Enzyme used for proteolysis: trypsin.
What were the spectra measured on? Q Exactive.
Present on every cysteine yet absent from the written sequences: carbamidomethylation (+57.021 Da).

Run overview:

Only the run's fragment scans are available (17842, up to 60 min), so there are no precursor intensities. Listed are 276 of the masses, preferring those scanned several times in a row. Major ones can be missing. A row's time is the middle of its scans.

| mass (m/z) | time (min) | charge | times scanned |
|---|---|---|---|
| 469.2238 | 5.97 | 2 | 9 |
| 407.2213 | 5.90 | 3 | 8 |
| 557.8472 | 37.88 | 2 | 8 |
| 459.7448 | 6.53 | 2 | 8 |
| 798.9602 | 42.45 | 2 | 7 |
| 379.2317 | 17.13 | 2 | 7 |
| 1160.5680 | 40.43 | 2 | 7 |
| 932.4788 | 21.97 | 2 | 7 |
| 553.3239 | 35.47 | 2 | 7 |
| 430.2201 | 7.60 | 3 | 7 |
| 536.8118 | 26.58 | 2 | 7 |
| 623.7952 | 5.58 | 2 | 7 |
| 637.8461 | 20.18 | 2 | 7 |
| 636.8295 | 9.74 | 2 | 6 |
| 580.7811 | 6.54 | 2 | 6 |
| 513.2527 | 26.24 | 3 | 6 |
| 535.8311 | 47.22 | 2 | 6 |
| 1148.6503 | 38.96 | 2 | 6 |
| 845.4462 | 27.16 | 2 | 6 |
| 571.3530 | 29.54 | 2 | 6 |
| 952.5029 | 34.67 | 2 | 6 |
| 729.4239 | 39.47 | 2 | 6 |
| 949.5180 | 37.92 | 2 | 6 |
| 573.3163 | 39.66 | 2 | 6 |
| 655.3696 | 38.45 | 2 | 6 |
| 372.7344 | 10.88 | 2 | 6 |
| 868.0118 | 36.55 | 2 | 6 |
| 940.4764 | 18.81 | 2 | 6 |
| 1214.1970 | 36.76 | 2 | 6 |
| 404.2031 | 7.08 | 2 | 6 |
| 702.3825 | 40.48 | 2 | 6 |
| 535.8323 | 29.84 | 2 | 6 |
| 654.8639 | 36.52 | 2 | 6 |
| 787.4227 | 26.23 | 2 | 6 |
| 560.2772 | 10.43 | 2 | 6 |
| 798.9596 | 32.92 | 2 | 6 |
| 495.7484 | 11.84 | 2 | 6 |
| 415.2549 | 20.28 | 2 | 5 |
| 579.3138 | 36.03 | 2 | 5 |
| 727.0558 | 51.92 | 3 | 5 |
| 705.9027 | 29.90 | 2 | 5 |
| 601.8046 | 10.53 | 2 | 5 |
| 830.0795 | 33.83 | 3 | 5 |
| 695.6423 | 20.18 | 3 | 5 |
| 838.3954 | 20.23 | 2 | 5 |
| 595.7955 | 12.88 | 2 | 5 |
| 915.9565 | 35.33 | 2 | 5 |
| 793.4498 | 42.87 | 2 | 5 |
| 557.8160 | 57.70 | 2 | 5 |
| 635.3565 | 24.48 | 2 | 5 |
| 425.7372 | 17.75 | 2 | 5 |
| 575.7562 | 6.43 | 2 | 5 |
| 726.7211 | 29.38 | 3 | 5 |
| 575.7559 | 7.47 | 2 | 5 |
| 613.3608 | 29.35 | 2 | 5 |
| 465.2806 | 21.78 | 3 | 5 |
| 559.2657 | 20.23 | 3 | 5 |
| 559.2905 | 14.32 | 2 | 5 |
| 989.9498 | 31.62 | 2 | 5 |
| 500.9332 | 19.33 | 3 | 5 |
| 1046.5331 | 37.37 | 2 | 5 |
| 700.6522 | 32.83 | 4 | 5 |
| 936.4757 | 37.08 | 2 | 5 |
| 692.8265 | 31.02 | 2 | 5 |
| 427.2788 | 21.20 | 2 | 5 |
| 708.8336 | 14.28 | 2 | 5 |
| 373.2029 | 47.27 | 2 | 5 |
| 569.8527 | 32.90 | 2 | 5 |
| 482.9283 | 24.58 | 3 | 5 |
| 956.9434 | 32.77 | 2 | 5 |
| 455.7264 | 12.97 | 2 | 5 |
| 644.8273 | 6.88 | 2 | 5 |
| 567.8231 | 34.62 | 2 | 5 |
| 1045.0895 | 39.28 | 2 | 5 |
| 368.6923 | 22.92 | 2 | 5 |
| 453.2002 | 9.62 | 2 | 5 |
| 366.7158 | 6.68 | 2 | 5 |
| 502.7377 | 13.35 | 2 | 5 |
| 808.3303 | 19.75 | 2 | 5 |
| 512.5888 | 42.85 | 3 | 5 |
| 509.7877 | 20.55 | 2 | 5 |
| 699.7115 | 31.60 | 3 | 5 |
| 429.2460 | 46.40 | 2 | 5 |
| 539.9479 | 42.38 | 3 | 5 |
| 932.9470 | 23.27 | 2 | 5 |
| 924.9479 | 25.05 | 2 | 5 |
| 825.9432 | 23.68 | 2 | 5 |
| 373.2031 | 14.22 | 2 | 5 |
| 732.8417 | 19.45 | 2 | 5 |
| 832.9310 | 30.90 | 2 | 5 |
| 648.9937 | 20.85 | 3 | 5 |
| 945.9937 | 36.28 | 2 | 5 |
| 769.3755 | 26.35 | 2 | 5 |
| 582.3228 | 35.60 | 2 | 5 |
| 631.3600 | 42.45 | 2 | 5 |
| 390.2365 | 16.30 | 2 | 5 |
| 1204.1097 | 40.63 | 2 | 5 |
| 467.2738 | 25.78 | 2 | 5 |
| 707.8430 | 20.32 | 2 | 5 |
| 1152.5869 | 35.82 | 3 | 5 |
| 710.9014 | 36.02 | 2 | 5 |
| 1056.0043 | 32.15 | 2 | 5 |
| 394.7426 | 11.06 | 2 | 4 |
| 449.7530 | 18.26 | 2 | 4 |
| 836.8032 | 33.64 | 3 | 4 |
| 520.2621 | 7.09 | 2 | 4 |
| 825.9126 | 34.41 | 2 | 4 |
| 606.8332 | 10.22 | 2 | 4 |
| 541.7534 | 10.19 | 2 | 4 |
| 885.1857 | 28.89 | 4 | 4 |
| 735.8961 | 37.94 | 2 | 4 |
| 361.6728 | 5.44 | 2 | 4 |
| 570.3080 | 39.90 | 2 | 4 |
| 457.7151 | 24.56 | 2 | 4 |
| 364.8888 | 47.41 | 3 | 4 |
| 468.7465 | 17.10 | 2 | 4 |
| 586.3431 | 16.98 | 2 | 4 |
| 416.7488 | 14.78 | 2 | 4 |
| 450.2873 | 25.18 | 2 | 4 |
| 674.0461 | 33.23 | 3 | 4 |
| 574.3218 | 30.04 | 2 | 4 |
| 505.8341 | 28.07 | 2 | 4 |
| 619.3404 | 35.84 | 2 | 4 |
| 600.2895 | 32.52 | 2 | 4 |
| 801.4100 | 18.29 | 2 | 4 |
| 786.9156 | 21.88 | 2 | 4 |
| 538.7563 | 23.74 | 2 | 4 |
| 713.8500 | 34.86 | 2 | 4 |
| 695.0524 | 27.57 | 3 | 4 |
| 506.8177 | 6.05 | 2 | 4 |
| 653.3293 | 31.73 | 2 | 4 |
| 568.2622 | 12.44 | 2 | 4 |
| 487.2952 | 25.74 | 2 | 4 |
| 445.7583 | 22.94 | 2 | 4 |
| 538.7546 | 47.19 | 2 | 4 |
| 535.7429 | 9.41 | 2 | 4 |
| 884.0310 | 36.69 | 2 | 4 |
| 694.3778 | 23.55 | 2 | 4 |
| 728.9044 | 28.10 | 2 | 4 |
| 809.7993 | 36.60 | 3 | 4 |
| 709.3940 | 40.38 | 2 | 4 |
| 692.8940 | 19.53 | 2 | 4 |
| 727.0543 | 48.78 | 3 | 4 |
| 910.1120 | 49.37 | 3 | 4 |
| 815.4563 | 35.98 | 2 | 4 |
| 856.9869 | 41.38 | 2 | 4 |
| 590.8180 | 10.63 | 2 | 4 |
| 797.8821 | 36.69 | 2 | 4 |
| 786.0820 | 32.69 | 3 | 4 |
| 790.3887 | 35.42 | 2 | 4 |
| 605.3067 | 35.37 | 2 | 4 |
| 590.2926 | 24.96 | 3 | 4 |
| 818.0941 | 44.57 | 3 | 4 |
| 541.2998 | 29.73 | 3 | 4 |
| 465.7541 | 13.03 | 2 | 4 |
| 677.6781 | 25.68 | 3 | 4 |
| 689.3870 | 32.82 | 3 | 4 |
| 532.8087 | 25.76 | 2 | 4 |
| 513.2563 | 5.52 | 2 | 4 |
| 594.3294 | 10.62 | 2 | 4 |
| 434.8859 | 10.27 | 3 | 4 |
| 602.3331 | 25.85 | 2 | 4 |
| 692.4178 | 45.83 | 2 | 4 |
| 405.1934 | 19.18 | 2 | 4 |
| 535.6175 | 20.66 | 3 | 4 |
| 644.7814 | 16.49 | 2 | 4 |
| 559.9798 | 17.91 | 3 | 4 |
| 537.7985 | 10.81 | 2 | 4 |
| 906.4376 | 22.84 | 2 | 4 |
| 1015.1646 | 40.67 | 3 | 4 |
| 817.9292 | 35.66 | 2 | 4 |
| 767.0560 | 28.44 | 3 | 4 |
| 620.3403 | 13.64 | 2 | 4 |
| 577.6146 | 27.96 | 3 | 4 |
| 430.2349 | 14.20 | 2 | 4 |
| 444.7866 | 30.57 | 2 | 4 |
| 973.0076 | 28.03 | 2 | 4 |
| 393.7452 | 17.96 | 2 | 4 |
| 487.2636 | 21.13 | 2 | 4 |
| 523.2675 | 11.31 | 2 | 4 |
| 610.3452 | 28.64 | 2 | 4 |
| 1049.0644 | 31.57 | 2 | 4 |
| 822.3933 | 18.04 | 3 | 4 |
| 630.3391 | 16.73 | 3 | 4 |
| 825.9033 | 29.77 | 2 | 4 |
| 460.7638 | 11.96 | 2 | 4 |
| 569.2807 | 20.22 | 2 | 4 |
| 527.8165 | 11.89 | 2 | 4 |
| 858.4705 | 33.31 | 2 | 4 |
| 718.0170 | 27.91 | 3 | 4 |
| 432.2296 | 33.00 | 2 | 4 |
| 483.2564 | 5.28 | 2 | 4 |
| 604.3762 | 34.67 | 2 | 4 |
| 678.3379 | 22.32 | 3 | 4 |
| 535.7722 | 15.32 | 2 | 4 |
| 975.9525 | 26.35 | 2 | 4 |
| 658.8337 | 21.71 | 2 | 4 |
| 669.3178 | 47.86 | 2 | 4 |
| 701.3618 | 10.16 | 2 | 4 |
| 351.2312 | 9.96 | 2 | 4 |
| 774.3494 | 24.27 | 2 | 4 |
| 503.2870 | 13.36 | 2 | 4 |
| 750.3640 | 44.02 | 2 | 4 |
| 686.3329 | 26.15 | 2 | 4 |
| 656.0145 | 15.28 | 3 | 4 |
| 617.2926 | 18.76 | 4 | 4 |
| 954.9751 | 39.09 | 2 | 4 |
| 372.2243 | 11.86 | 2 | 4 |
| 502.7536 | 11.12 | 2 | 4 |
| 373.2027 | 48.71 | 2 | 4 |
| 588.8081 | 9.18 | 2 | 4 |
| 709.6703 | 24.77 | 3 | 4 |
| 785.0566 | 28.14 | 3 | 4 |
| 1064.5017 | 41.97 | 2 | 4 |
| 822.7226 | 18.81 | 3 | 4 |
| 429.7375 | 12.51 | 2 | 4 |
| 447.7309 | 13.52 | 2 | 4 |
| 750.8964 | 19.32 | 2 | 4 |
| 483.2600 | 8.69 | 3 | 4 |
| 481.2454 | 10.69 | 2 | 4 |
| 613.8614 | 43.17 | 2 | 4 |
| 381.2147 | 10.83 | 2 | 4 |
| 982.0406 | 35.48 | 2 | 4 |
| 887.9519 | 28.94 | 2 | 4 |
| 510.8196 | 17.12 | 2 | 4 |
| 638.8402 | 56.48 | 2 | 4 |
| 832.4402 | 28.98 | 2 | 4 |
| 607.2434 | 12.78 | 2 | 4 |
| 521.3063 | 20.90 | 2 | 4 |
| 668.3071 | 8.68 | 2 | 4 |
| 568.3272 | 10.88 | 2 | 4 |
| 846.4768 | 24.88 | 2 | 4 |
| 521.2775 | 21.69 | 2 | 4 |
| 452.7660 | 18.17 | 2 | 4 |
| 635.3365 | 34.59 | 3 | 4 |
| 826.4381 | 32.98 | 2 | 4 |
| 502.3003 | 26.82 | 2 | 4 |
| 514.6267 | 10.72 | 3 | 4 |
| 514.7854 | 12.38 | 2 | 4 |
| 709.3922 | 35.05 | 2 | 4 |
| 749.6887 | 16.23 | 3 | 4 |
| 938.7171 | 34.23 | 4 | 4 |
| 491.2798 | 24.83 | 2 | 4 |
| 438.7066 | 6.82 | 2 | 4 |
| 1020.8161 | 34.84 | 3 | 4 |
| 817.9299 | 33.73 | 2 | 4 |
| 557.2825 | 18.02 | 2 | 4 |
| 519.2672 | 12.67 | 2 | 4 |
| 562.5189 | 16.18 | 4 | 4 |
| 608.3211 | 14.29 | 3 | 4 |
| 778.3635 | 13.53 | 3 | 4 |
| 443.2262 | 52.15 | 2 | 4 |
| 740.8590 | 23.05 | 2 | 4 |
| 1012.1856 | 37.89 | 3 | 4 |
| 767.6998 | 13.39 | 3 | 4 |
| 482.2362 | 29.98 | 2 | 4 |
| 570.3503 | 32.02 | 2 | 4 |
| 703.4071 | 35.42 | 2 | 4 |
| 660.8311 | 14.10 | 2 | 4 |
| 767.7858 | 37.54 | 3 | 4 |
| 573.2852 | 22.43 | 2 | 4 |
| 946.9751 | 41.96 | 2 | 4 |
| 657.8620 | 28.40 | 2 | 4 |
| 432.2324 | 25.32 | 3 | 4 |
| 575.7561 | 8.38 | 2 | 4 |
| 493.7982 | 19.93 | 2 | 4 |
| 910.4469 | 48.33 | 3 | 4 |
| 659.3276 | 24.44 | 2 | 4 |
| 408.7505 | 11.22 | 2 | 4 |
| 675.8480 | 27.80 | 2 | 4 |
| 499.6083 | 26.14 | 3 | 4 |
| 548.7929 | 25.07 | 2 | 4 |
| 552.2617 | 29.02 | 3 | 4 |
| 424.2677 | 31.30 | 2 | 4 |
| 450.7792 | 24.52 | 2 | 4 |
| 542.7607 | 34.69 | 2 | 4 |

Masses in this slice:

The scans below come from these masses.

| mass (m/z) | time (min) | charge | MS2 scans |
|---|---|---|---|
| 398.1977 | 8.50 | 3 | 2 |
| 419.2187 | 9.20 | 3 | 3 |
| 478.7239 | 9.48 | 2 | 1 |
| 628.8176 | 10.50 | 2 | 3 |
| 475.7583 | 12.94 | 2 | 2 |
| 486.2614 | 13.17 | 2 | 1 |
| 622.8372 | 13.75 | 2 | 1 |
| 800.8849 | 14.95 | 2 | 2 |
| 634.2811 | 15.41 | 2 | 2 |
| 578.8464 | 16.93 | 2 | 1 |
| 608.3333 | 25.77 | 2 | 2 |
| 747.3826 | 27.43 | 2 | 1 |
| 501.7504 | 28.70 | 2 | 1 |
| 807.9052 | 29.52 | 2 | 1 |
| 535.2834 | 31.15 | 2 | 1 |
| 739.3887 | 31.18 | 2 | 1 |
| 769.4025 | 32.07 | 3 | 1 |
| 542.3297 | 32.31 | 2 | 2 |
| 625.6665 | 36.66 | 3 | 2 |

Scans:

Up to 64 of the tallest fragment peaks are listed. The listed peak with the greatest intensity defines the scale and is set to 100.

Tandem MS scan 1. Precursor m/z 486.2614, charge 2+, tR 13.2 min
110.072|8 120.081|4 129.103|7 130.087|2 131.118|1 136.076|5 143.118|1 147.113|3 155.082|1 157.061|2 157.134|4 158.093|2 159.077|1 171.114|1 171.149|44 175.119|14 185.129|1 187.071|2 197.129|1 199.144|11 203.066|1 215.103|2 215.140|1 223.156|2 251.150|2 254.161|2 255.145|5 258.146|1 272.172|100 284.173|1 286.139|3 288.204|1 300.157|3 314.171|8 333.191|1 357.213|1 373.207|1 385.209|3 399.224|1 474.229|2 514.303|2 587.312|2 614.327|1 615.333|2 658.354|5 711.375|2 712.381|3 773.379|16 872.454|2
Proposed sequence: VVDALSDPR, probability 99%
Labelled peaks: 157.134 internal AL-CO | 158.093 y1-NH3 | 159.077 internal DA-CO | 171.149 a2 | 175.119 y1 | 185.129 internal AL | 187.071 internal DA | 199.144 b2 | 203.066 internal SD | 215.103 internal VD | 254.161 y2-H2O | 255.145 y2-NH3 | 272.172 y2 | 286.139 internal VDA | 300.157 internal DAL | 314.171 b3 | 357.213 a4 | 385.209 b4 | 399.224 internal VDAL | 474.229 y4 | 587.312 y5 | 658.354 y6 | 773.379 y7 | 872.454 y8

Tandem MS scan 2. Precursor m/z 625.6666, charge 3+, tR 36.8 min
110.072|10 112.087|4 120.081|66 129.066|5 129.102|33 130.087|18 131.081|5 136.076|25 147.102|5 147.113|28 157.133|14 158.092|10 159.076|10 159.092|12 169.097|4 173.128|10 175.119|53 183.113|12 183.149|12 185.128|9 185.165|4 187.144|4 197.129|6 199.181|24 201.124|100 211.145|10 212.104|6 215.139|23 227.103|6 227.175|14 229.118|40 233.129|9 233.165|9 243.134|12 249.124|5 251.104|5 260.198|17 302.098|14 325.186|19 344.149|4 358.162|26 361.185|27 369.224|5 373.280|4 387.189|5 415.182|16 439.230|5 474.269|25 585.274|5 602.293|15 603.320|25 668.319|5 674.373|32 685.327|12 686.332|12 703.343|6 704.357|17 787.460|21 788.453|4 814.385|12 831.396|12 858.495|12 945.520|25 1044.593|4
Proposed sequence: no confident match

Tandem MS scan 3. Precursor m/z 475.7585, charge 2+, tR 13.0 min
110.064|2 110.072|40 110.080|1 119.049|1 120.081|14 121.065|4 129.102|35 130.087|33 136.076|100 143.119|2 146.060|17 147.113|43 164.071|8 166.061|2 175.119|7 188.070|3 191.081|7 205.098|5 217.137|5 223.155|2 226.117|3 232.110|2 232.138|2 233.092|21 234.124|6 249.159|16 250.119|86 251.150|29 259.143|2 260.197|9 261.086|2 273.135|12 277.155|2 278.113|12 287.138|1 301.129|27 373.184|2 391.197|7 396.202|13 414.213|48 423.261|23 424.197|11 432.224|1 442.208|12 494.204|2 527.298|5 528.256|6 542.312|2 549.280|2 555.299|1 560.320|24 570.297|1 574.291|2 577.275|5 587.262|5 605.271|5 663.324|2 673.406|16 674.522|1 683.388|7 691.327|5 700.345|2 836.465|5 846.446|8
Proposed sequence: NYLHYIK, probability 99%
Labelled peaks: 110.072 imm H | 129.102 y1-H2O | 130.087 y1-NH3 | 136.076 imm Y | 147.113 y1 | 223.155 internal LH-CO | 249.159 internal YL-CO | 250.119 a2 | 251.150 internal LH | 260.197 y2 | 261.086 b2-NH3 | 273.135 internal HY-CO | 277.155 internal YL | 278.113 b2 | 301.129 internal HY | 373.184 b3-H2O | 391.197 b3 | 414.213 internal YLH | 423.261 y3 | 527.298 internal LHYI | 528.256 b4 | 542.312 y4-H2O | 560.320 y4 | 577.275 internal YLHY | 663.324 a5 | 673.406 y5 | 691.327 b5 | 836.465 y6

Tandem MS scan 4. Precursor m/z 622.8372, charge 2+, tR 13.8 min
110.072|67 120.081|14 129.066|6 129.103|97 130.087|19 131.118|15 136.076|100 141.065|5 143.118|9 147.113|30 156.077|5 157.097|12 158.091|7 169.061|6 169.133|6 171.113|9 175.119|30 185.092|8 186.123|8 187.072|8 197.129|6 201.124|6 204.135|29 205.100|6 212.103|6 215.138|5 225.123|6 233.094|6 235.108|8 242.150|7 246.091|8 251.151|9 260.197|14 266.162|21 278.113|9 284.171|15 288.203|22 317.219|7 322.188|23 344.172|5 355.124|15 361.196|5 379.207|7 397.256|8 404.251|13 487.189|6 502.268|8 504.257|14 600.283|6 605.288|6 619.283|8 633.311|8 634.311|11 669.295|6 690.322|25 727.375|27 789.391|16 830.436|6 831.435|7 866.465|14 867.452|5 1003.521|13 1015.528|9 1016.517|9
Proposed sequence: LQHGEYISLGK, probability 99%
Labelled peaks: 110.072 imm H | 129.103 y1-H2O | 130.087 y1-NH3 | 136.076 imm Y | 147.113 y1 | 186.123 y2-H2O | 204.135 y2 | 225.123 b2-NH3 | 242.150 b2 | 317.219 y3 | 361.196 b3-H2O | 379.207 b3 | 404.251 y4 | 502.268 y9(2+) | 866.465 y8 | 1003.521 y9

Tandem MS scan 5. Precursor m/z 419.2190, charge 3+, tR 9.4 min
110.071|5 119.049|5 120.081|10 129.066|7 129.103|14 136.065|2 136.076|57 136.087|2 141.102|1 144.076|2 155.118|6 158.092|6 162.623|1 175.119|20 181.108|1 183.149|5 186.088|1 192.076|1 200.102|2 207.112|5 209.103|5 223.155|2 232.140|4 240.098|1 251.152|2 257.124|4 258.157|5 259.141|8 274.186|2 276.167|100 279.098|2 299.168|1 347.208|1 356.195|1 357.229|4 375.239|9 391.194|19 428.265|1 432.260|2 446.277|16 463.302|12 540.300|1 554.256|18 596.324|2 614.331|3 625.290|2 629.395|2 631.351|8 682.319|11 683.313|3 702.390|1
Proposed sequence: KFVAQGAYDTR, probability 99%
Labelled peaks: 120.081 imm F | 129.066 internal GA | 136.076 imm Y | 158.092 y1-NH3 | 175.119 y1 | 186.088 internal QG | 200.102 internal AQ | 257.124 internal AQG | 258.157 b2-H2O | 259.141 b2-NH3 | 276.167 b2 | 279.098 internal YD | 299.168 internal VAQ | 356.195 internal VAQG | 357.229 b3-H2O | 375.239 b3 | 391.194 y3 | 428.265 b4-H2O | 446.277 b4 | 554.256 y4 | 614.331 b6-NH3 | 625.290 y5 | 631.351 b6 | 682.319 y6 | 702.390 b7

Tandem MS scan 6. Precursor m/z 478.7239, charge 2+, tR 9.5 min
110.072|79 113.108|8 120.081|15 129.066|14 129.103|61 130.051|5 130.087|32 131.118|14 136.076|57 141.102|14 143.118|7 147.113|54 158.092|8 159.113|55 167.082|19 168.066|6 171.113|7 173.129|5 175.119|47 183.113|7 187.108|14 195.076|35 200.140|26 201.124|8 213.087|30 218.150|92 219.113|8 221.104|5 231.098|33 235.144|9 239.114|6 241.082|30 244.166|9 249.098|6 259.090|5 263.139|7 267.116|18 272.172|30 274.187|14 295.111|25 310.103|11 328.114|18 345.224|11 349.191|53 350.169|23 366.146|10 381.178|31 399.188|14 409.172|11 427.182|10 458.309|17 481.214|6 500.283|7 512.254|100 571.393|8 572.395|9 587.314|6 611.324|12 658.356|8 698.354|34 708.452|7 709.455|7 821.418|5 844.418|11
Proposed sequence: EESVYMAK, probability 99%
Labelled peaks: 129.103 y1-H2O | 130.087 y1-NH3 | 136.076 imm Y | 147.113 y1 | 200.140 y2-H2O | 201.124 y2-NH3 | 218.150 y2 | 231.098 a2 | 241.082 b2-H2O | 259.090 b2 | 328.114 b3-H2O | 349.191 y3 | 350.169 internal SVY | 366.146 internal YMA | 427.182 b4-H2O | 481.214 internal SVYM | 512.254 y4 | 611.324 y5 | 698.354 y6

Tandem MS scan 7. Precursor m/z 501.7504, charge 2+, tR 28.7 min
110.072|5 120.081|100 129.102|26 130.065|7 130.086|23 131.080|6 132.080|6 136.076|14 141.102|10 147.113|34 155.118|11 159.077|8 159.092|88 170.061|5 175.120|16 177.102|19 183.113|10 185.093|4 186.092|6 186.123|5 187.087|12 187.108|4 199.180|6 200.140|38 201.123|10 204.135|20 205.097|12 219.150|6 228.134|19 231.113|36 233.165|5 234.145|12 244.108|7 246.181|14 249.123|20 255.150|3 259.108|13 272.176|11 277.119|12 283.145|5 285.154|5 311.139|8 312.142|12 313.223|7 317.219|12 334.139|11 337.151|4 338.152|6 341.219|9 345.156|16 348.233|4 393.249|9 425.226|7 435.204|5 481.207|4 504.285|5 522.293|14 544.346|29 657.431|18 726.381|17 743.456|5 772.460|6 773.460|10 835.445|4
Proposed sequence: EFGFEFVK, probability 99%
Labelled peaks: 120.081 imm F | 129.102 y1-H2O | 130.086 y1-NH3 | 147.113 y1 | 246.181 y2 | 249.123 a2 | 259.108 b2-H2O | 277.119 b2 | 334.139 b3 | 393.249 y3 | 481.207 b4 | 504.285 y4-H2O | 522.293 y4 | 726.381 y6

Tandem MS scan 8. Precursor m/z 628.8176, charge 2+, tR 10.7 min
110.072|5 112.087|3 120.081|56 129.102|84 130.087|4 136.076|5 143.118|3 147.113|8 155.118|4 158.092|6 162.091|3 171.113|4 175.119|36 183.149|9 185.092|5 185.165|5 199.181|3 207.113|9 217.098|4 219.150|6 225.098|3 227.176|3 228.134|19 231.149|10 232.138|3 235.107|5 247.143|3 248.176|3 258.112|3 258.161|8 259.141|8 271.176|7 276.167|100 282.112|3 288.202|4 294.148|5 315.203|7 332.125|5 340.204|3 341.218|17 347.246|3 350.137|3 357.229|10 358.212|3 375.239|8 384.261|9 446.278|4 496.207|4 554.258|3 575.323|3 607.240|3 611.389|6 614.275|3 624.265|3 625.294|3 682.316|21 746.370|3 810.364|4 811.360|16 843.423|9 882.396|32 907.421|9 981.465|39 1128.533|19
Against scan 5, the neutral mass is about 0.99 Da heavier. The peaks in common include scan 5's b2, b3, b4, y1, y4, y5 and y6.
Proposed sequence: KFVAQ[+0.9840]GAYDTR, probability 99%
Labelled peaks: 112.087 imm R-NH3 | 120.081 imm F | 136.076 imm Y | 143.118 internal VA-CO | 158.092 y1-NH3 | 171.113 internal VA | 175.119 y1 | 207.113 internal AY-CO | 219.150 internal FV-CO | 235.107 internal AY | 247.143 internal FV | 248.176 a2 | 258.161 b2-H2O | 259.141 b2-NH3 | 276.167 b2 | 347.246 a3 | 350.137 internal AYD | 357.229 b3-H2O | 358.212 b3-NH3 | 375.239 b3 | 446.278 b4 | 554.258 y4 | 575.323 b5 | 625.294 y5 | 682.316 y6 | 811.360 y7 | 882.396 y8 | 981.465 b9 | 1128.533 y10

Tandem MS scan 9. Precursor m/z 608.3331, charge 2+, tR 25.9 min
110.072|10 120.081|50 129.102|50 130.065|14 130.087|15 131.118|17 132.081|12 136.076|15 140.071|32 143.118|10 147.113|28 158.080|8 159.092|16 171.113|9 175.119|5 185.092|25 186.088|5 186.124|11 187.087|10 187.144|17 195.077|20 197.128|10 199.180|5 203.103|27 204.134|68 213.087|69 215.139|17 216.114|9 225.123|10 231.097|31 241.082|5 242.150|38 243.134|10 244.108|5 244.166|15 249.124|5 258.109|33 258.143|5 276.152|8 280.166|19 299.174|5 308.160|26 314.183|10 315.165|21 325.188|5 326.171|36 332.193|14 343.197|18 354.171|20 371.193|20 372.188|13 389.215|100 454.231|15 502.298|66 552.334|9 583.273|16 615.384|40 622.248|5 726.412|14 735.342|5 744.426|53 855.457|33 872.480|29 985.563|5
Proposed sequence: ETLQEILGQGK, probability 99%
Labelled peaks: 129.102 y1-H2O | 130.087 y1-NH3 | 143.118 internal LG-CO | 147.113 y1 | 171.113 internal LG | 186.088 internal GQ | 186.124 y2-H2O | 187.144 internal TL-CO | 197.128 internal TL-H2O | 203.103 a2 | 204.134 y2 | 213.087 b2-H2O | 215.139 internal TL | 225.123 internal EI-H2O | 231.097 b2 | 242.150 internal LQ | 243.134 internal EI | 258.109 internal QE | 299.174 internal LGQ | 314.183 y3-H2O | 315.165 y3-NH3 | 325.188 internal TLQ-H2O | 326.171 b3-H2O | 332.193 y3 | 343.197 internal TLQ | 371.193 internal LQE | 372.188 y4-NH3 | 389.215 y4 | 454.231 b4-H2O | 502.298 y5 | 583.273 b5-H2O | 615.384 y6 | 726.412 y7-H2O | 744.426 y7 | 855.457 y8-NH3 | 872.480 y8 | 985.563 y9

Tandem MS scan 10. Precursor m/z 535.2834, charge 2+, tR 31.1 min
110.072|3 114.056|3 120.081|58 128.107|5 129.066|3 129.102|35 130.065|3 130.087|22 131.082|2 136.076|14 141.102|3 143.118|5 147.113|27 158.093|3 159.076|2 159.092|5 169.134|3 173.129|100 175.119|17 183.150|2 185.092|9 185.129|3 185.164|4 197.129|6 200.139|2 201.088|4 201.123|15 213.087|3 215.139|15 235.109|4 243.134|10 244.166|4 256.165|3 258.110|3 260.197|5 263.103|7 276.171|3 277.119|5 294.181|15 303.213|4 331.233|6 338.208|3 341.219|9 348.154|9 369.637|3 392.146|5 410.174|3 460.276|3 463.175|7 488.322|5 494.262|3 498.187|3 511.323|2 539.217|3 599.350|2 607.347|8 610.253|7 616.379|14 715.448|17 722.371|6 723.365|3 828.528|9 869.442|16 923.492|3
Proposed sequence: SIFDFEAIK, probability 99%
Labelled peaks: 120.081 imm F | 129.102 y1-H2O | 130.087 y1-NH3 | 147.113 y1 | 173.129 a2 | 185.129 internal AI | 201.088 internal EA | 201.123 b2 | 235.109 internal FD-CO | 260.197 y2 | 263.103 internal FD | 277.119 internal FE | 331.233 y3 | 348.154 internal FEA | 392.146 internal DFE | 410.174 internal FDF | 460.276 y4 | 539.217 internal FDFE | 607.347 y5 | 722.371 y6 | 869.442 y7

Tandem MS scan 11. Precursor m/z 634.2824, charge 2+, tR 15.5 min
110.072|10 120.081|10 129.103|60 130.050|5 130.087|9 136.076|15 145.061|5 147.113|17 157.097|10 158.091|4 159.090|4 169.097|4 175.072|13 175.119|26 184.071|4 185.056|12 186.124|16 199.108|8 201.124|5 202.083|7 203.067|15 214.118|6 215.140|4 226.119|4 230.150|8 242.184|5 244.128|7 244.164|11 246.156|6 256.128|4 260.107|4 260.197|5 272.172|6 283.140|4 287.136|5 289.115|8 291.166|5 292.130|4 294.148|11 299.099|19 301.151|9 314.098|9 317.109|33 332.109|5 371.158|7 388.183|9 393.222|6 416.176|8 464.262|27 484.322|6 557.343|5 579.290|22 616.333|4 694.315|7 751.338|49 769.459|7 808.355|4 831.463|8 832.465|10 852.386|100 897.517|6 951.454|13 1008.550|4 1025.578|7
Proposed sequence: unidentified

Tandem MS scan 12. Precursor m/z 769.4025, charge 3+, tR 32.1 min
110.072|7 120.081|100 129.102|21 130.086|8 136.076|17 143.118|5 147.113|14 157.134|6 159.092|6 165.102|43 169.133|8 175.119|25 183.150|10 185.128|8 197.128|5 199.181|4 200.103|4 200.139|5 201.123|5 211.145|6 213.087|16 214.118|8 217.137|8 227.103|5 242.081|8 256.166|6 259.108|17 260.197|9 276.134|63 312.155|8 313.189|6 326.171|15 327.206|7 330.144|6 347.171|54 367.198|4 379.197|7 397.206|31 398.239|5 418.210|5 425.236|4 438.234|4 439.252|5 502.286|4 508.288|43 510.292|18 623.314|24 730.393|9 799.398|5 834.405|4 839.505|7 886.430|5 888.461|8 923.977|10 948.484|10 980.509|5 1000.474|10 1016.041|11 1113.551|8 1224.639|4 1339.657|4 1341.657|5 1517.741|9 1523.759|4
Proposed sequence: FQALAGAVPEFARPLDDGLYR, probability 90%
Labelled peaks: 120.081 imm F | 136.076 imm Y | 157.134 internal AL-CO | 169.133 internal VP-CO | 175.119 y1 | 183.150 internal PL-CO | 185.128 internal AL | 197.128 internal VP | 200.103 internal QA | 211.145 internal PL | 227.103 internal PE | 256.166 internal ALA | 259.108 b2-NH3 | 276.134 b2 | 313.189 internal QAL | 326.171 internal VPE | 330.144 b3-NH3 | 347.171 b3 | 397.206 internal AVPE | 508.288 y4 | 623.314 y5 | 834.405 y7-NH3 | 888.461 y16(2+) | 923.977 y17(2+) | 948.484 y8 | 980.509 y18(2+) | 1016.041 y19(2+)

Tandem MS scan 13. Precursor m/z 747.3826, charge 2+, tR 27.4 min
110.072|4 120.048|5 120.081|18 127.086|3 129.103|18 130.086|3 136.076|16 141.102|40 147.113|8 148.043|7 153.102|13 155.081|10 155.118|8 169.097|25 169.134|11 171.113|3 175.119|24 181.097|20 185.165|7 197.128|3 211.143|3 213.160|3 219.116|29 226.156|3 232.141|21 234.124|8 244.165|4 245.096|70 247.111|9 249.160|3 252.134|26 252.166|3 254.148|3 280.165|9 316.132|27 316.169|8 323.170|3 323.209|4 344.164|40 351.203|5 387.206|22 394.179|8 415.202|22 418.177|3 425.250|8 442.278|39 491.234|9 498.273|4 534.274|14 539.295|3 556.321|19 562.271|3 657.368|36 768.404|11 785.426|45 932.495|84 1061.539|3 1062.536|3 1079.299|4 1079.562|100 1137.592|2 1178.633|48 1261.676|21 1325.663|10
Proposed sequence: APM[+15.9949]VFFQTNPLGR, probability 99%
Labelled peaks: 120.081 imm F | 141.102 a2 | 169.097 b2 | 171.113 internal LG | 175.119 y1 | 211.143 internal PL | 219.116 internal M[+15.9949]V-CO | 232.141 y2 | 245.096 internal PM[+15.9949] | 247.111 internal M[+15.9949]V | 252.134 b3-CH4SO | 316.132 b3 | 344.164 internal PM[+15.9949]V | 351.203 b4-CH4SO | 387.206 a4 | 394.179 internal M[+15.9949]VF | 415.202 b4 | 425.250 y4-NH3 | 442.278 y4 | 491.234 internal PM[+15.9949]VF | 498.273 b5-CH4SO | 534.274 a5 | 539.295 y5-NH3 | 556.321 y5 | 562.271 b5 | 657.368 y6 | 768.404 y7-NH3 | 785.426 y7 | 932.495 y8 | 1062.536 y9-NH3 | 1079.562 y9 | 1178.633 y10 | 1261.676 y11-CH4SO | 1325.663 y11

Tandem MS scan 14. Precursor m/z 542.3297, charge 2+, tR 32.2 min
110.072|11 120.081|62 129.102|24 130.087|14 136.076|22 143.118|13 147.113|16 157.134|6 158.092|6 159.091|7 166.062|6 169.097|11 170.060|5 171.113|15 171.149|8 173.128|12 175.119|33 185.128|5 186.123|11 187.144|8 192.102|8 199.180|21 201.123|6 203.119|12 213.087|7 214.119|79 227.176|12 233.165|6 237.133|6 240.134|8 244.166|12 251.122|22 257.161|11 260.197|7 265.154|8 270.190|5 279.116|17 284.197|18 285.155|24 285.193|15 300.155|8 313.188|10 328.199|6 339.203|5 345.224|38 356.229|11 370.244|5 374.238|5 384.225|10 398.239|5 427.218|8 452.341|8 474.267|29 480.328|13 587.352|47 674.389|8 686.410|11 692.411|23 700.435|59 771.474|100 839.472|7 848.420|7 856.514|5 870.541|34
Proposed sequence: GGVVALVE[+14.0157]GLR, probability 35%
Labelled peaks: 143.118 internal VA-CO | 157.134 internal AL-CO | 158.092 y1-NH3 | 171.113 internal VA | 175.119 y1 | 185.128 internal AL | 186.123 a3 | 214.119 b3 | 284.197 internal VAL | 285.193 a4 | 300.155 internal VE[+14.0157]G | 313.188 b4 | 328.199 y3-NH3 | 345.224 y3 | 356.229 a5 | 384.225 b5 | 587.352 y5 | 700.435 y6 | 771.474 y7 | 870.541 y8

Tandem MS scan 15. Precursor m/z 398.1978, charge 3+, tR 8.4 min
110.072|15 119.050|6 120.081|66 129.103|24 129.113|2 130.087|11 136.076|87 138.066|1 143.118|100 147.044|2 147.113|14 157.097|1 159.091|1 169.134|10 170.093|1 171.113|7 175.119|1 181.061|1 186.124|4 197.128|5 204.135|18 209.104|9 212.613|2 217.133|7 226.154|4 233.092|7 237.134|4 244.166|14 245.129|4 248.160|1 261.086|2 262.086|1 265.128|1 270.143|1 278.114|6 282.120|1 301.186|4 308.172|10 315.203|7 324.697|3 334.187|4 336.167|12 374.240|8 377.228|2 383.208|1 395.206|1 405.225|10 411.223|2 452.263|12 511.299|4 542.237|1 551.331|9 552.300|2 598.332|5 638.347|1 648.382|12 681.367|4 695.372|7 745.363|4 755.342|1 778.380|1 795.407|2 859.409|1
Proposed sequence: GIYNM[+15.9949]SHGIGK, probability 99%
Labelled peaks: 110.072 imm H | 129.103 y1-H2O | 130.087 y1-NH3 | 136.076 imm Y | 143.118 a2 | 147.113 y1 | 171.113 b2 | 186.124 y2-H2O | 204.135 y2 | 262.086 internal NM[+15.9949] | 278.114 internal YN | 282.120 internal SHG | 308.172 internal HGI | 374.240 y4 | 395.206 internal SHGI | 511.299 y5 | 598.332 y6 | 681.367 y7-CH4SO | 745.363 y7 | 795.407 y8-CH4SO | 859.409 y8

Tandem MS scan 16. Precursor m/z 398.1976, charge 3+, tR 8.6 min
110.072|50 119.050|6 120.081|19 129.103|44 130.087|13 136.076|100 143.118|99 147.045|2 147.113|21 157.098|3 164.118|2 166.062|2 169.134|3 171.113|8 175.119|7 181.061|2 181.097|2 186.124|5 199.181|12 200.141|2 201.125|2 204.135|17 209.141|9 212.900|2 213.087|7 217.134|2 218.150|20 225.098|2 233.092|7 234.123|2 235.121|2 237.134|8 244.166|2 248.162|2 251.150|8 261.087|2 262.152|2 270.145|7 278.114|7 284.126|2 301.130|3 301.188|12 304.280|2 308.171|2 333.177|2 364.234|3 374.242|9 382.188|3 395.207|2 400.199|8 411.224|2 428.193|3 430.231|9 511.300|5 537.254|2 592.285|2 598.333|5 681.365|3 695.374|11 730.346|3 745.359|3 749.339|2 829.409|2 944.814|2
Same precursor as scan 15 and at about the same time. Shared peaks include that scan's b2, y1, y2, y4, y5 and y6.
Proposed sequence: GIYNM[+15.9949]SHGIGK, probability 99%
Labelled peaks: 110.072 imm H | 129.103 y1-H2O | 130.087 y1-NH3 | 136.076 imm Y | 143.118 a2 | 147.113 y1 | 171.113 b2 | 186.124 y2-H2O | 204.135 y2 | 225.098 internal SH | 278.114 internal YN | 308.171 internal HGI | 374.242 y4 | 395.207 internal SHGI | 511.300 y5 | 598.333 y6 | 681.365 y7-CH4SO

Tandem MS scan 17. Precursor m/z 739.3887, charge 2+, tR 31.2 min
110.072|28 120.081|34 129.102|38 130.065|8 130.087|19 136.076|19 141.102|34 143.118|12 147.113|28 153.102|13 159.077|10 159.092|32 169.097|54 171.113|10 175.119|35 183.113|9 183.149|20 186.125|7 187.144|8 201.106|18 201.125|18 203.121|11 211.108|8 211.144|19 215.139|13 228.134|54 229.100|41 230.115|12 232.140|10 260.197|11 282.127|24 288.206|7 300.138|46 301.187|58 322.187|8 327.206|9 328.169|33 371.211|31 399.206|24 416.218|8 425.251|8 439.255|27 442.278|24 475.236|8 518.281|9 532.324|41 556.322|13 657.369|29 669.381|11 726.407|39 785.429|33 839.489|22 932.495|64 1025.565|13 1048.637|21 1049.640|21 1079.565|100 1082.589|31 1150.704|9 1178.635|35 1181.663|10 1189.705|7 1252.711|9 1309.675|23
Compared with scan 13, the neutral mass is about 15.99 Da lighter. The peaks in common include that scan's y2, y4, y5, y6, y7, y8, y9 and y10. Moved by the same mass: that scan's b3 to 300.138, b4 to 399.206, y11 to 1309.675.
Proposed sequence: APMVFFQTNPLGR, probability 90%
Labelled peaks: 120.081 imm F | 141.102 a2 | 169.097 b2 | 175.119 y1 | 232.140 y2 | 282.127 b3-H2O | 300.138 b3 | 328.169 internal PMV | 371.211 a4 | 399.206 b4 | 425.251 y4-NH3 | 442.278 y4 | 475.236 internal PMVF | 556.322 y5 | 657.369 y6 | 785.429 y7 | 932.495 y8 | 1079.565 y9 | 1178.635 y10 | 1309.675 y11

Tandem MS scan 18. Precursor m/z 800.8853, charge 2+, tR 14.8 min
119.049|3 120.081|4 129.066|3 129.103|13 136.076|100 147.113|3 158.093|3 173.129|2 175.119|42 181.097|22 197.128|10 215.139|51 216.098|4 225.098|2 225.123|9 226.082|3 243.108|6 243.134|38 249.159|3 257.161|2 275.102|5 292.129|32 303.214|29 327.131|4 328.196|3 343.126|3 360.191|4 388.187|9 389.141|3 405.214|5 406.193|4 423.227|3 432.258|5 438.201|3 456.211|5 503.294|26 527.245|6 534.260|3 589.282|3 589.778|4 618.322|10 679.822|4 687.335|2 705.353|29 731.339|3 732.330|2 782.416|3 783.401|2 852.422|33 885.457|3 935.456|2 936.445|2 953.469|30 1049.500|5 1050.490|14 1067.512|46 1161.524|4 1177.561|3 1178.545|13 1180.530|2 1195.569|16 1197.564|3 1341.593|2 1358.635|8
Proposed sequence: ELYQNTFSDAEKR, probability 99%
Labelled peaks: 120.081 imm F | 136.076 imm Y | 158.093 y1-NH3 | 175.119 y1 | 215.139 a2 | 216.098 internal NT | 225.123 b2-H2O | 243.108 internal QN | 243.134 b2 | 292.129 internal YQ | 303.214 y2 | 388.187 b3-H2O | 405.214 internal LYQ | 432.258 y3 | 503.294 y4 | 534.260 b4 | 589.282 y10-H2O(2+) | 589.778 y10-NH3(2+) | 618.322 y5 | 679.822 y11(2+) | 705.353 y6 | 731.339 b6-H2O | 852.422 y7 | 935.456 y8-H2O | 936.445 y8-NH3 | 953.469 y8 | 1049.500 y9-H2O | 1050.490 y9-NH3 | 1067.512 y9 | 1177.561 y10-H2O | 1178.545 y10-NH3 | 1195.569 y10 | 1358.635 y11

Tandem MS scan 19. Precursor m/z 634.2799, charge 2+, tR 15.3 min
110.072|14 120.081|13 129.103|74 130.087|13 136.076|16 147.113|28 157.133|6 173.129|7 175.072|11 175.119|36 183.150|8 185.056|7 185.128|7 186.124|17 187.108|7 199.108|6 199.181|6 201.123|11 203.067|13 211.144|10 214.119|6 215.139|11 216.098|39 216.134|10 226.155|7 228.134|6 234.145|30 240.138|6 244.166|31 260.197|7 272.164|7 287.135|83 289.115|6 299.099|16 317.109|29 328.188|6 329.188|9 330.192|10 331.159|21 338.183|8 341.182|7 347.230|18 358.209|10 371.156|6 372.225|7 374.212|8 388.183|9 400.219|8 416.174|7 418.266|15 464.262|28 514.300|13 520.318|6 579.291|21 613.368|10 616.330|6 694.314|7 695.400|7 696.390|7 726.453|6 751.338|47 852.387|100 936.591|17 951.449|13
Proposed sequence: unknown

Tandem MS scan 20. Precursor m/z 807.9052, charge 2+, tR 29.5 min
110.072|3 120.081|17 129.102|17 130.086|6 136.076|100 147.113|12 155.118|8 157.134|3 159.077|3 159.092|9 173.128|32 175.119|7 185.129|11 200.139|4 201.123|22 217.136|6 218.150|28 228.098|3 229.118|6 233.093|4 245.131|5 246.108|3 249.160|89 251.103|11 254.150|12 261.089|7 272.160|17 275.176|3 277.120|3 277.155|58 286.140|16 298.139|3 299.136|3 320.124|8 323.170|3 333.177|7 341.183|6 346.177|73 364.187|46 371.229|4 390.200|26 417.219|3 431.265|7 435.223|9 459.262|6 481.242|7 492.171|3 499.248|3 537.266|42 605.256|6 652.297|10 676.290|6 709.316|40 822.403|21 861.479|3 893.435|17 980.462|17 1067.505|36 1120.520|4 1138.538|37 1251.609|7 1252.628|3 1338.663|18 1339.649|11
Proposed sequence: LYSIASSALGDFGDAK, probability 99%
Labelled peaks: 120.081 imm F | 129.102 y1-H2O | 130.086 y1-NH3 | 136.076 imm Y | 147.113 y1 | 157.134 internal IA-CO | 159.077 internal AS | 185.129 internal IA | 200.139 y2-H2O | 201.123 y2-NH3 | 218.150 y2 | 228.098 internal ASS-H2O | 233.093 internal YS-H2O | 246.108 internal ASS | 249.160 a2 | 251.103 internal YS | 254.150 internal SIA-H2O | 272.160 internal SIA | 277.155 b2 | 286.140 internal LGD | 320.124 internal GDF | 333.177 y3 | 346.177 b3-H2O | 364.187 b3 | 390.200 y4 | 435.223 internal YSIA | 459.262 b4-H2O | 537.266 y5 | 652.297 y6 | 709.316 y7 | 822.403 y8 | 893.435 y9 | 980.462 y10 | 1067.505 y11 | 1120.520 y12-H2O | 1138.538 y12 | 1251.609 y13 | 1338.663 y14

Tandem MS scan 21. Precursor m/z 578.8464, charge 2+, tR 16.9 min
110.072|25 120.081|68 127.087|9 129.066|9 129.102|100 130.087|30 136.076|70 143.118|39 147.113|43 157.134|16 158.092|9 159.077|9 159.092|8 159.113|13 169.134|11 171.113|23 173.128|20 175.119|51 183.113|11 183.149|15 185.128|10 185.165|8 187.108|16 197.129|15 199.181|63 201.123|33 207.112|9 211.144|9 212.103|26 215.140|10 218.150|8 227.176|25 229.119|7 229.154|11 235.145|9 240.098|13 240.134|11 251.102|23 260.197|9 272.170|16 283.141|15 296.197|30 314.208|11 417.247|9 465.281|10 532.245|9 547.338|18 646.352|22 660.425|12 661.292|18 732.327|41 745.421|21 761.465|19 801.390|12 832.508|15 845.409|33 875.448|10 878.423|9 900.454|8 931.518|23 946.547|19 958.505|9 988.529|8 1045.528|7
Proposed sequence: LPNATIFKPR, probability 99%
Labelled peaks: 120.081 imm F | 158.092 y1-NH3 | 175.119 y1 | 183.149 a2 | 211.144 b2 | 272.170 y2 | 547.338 y4 | 660.425 y5 | 761.465 y6 | 832.508 y7 | 946.547 y8

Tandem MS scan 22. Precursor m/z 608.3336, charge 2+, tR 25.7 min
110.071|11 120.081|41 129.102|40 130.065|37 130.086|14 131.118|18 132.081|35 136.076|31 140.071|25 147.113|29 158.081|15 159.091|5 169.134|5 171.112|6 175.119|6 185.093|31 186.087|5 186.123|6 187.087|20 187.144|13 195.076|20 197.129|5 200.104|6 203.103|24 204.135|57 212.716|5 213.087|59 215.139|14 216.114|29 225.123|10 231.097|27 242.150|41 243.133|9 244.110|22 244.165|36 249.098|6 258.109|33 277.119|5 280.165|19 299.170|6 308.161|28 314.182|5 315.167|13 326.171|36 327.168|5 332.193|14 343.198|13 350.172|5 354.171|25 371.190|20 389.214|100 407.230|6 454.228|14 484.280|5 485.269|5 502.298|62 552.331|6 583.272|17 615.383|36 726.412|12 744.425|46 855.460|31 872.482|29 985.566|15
Same precursor as scan 9 and at about the same time. Recurring here: that scan's y2, y3, y4, y5, y6, y7, y8 and y9.
Proposed sequence: ETLQEILGQGK, probability 99%
Labelled peaks: 129.102 y1-H2O | 130.086 y1-NH3 | 147.113 y1 | 171.112 internal LG | 186.087 internal GQ | 186.123 y2-H2O | 187.144 internal TL-CO | 197.129 internal TL-H2O | 203.103 a2 | 204.135 y2 | 213.087 b2-H2O | 215.139 internal TL | 225.123 internal EI-H2O | 231.097 b2 | 242.150 internal LQ | 243.133 internal EI | 258.109 internal QE | 299.170 internal LGQ | 314.182 y3-H2O | 315.167 y3-NH3 | 326.171 b3-H2O | 332.193 y3 | 343.198 internal TLQ | 371.190 internal LQE | 389.214 y4 | 454.228 b4-H2O | 484.280 y9-H2O(2+) | 485.269 y5-NH3 | 502.298 y5 | 583.272 b5-H2O | 615.383 y6 | 726.412 y7-H2O | 744.425 y7 | 855.460 y8-NH3 | 872.482 y8 | 985.566 y9

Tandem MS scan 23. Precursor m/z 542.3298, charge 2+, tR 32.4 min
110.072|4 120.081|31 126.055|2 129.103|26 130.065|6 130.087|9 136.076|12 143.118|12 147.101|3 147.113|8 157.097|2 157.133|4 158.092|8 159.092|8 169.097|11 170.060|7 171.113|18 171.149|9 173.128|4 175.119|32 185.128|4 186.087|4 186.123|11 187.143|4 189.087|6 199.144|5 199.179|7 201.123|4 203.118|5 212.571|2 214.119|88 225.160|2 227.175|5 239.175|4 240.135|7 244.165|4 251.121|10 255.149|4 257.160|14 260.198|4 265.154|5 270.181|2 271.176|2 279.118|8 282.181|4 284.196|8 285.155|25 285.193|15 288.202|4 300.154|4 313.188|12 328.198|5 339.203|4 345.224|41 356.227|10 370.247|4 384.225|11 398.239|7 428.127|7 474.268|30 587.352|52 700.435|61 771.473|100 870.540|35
Proposed sequence: no peptide assigned

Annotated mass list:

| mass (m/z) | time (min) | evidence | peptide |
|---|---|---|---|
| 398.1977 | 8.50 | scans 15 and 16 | GIYNM[+15.9949]SHGIGK |
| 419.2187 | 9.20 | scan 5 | KFVAQGAYDTR |
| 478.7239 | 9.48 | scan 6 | EESVYMAK |
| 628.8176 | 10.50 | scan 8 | KFVAQ[+0.9840]GAYDTR |
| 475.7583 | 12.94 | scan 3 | NYLHYIK |
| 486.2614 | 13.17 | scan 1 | VVDALSDPR |
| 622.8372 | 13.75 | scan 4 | LQHGEYISLGK |
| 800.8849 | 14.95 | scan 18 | ELYQNTFSDAEKR |
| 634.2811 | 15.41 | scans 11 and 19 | unlabelled |
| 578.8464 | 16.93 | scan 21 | LPNATIFKPR |
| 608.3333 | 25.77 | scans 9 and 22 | ETLQEILGQGK |
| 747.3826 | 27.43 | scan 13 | APM[+15.9949]VFFQTNPLGR |
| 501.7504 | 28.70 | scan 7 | EFGFEFVK |
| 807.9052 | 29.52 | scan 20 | LYSIASSALGDFGDAK |
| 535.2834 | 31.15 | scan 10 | SIFDFEAIK |
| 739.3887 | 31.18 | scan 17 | APMVFFQTNPLGR |
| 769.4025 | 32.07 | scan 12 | FQALAGAVPEFARPLDDGLYR |
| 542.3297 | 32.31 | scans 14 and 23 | GGVVALVE[+14.0157]GLR (only a guess) |
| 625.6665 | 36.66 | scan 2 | unlabelled |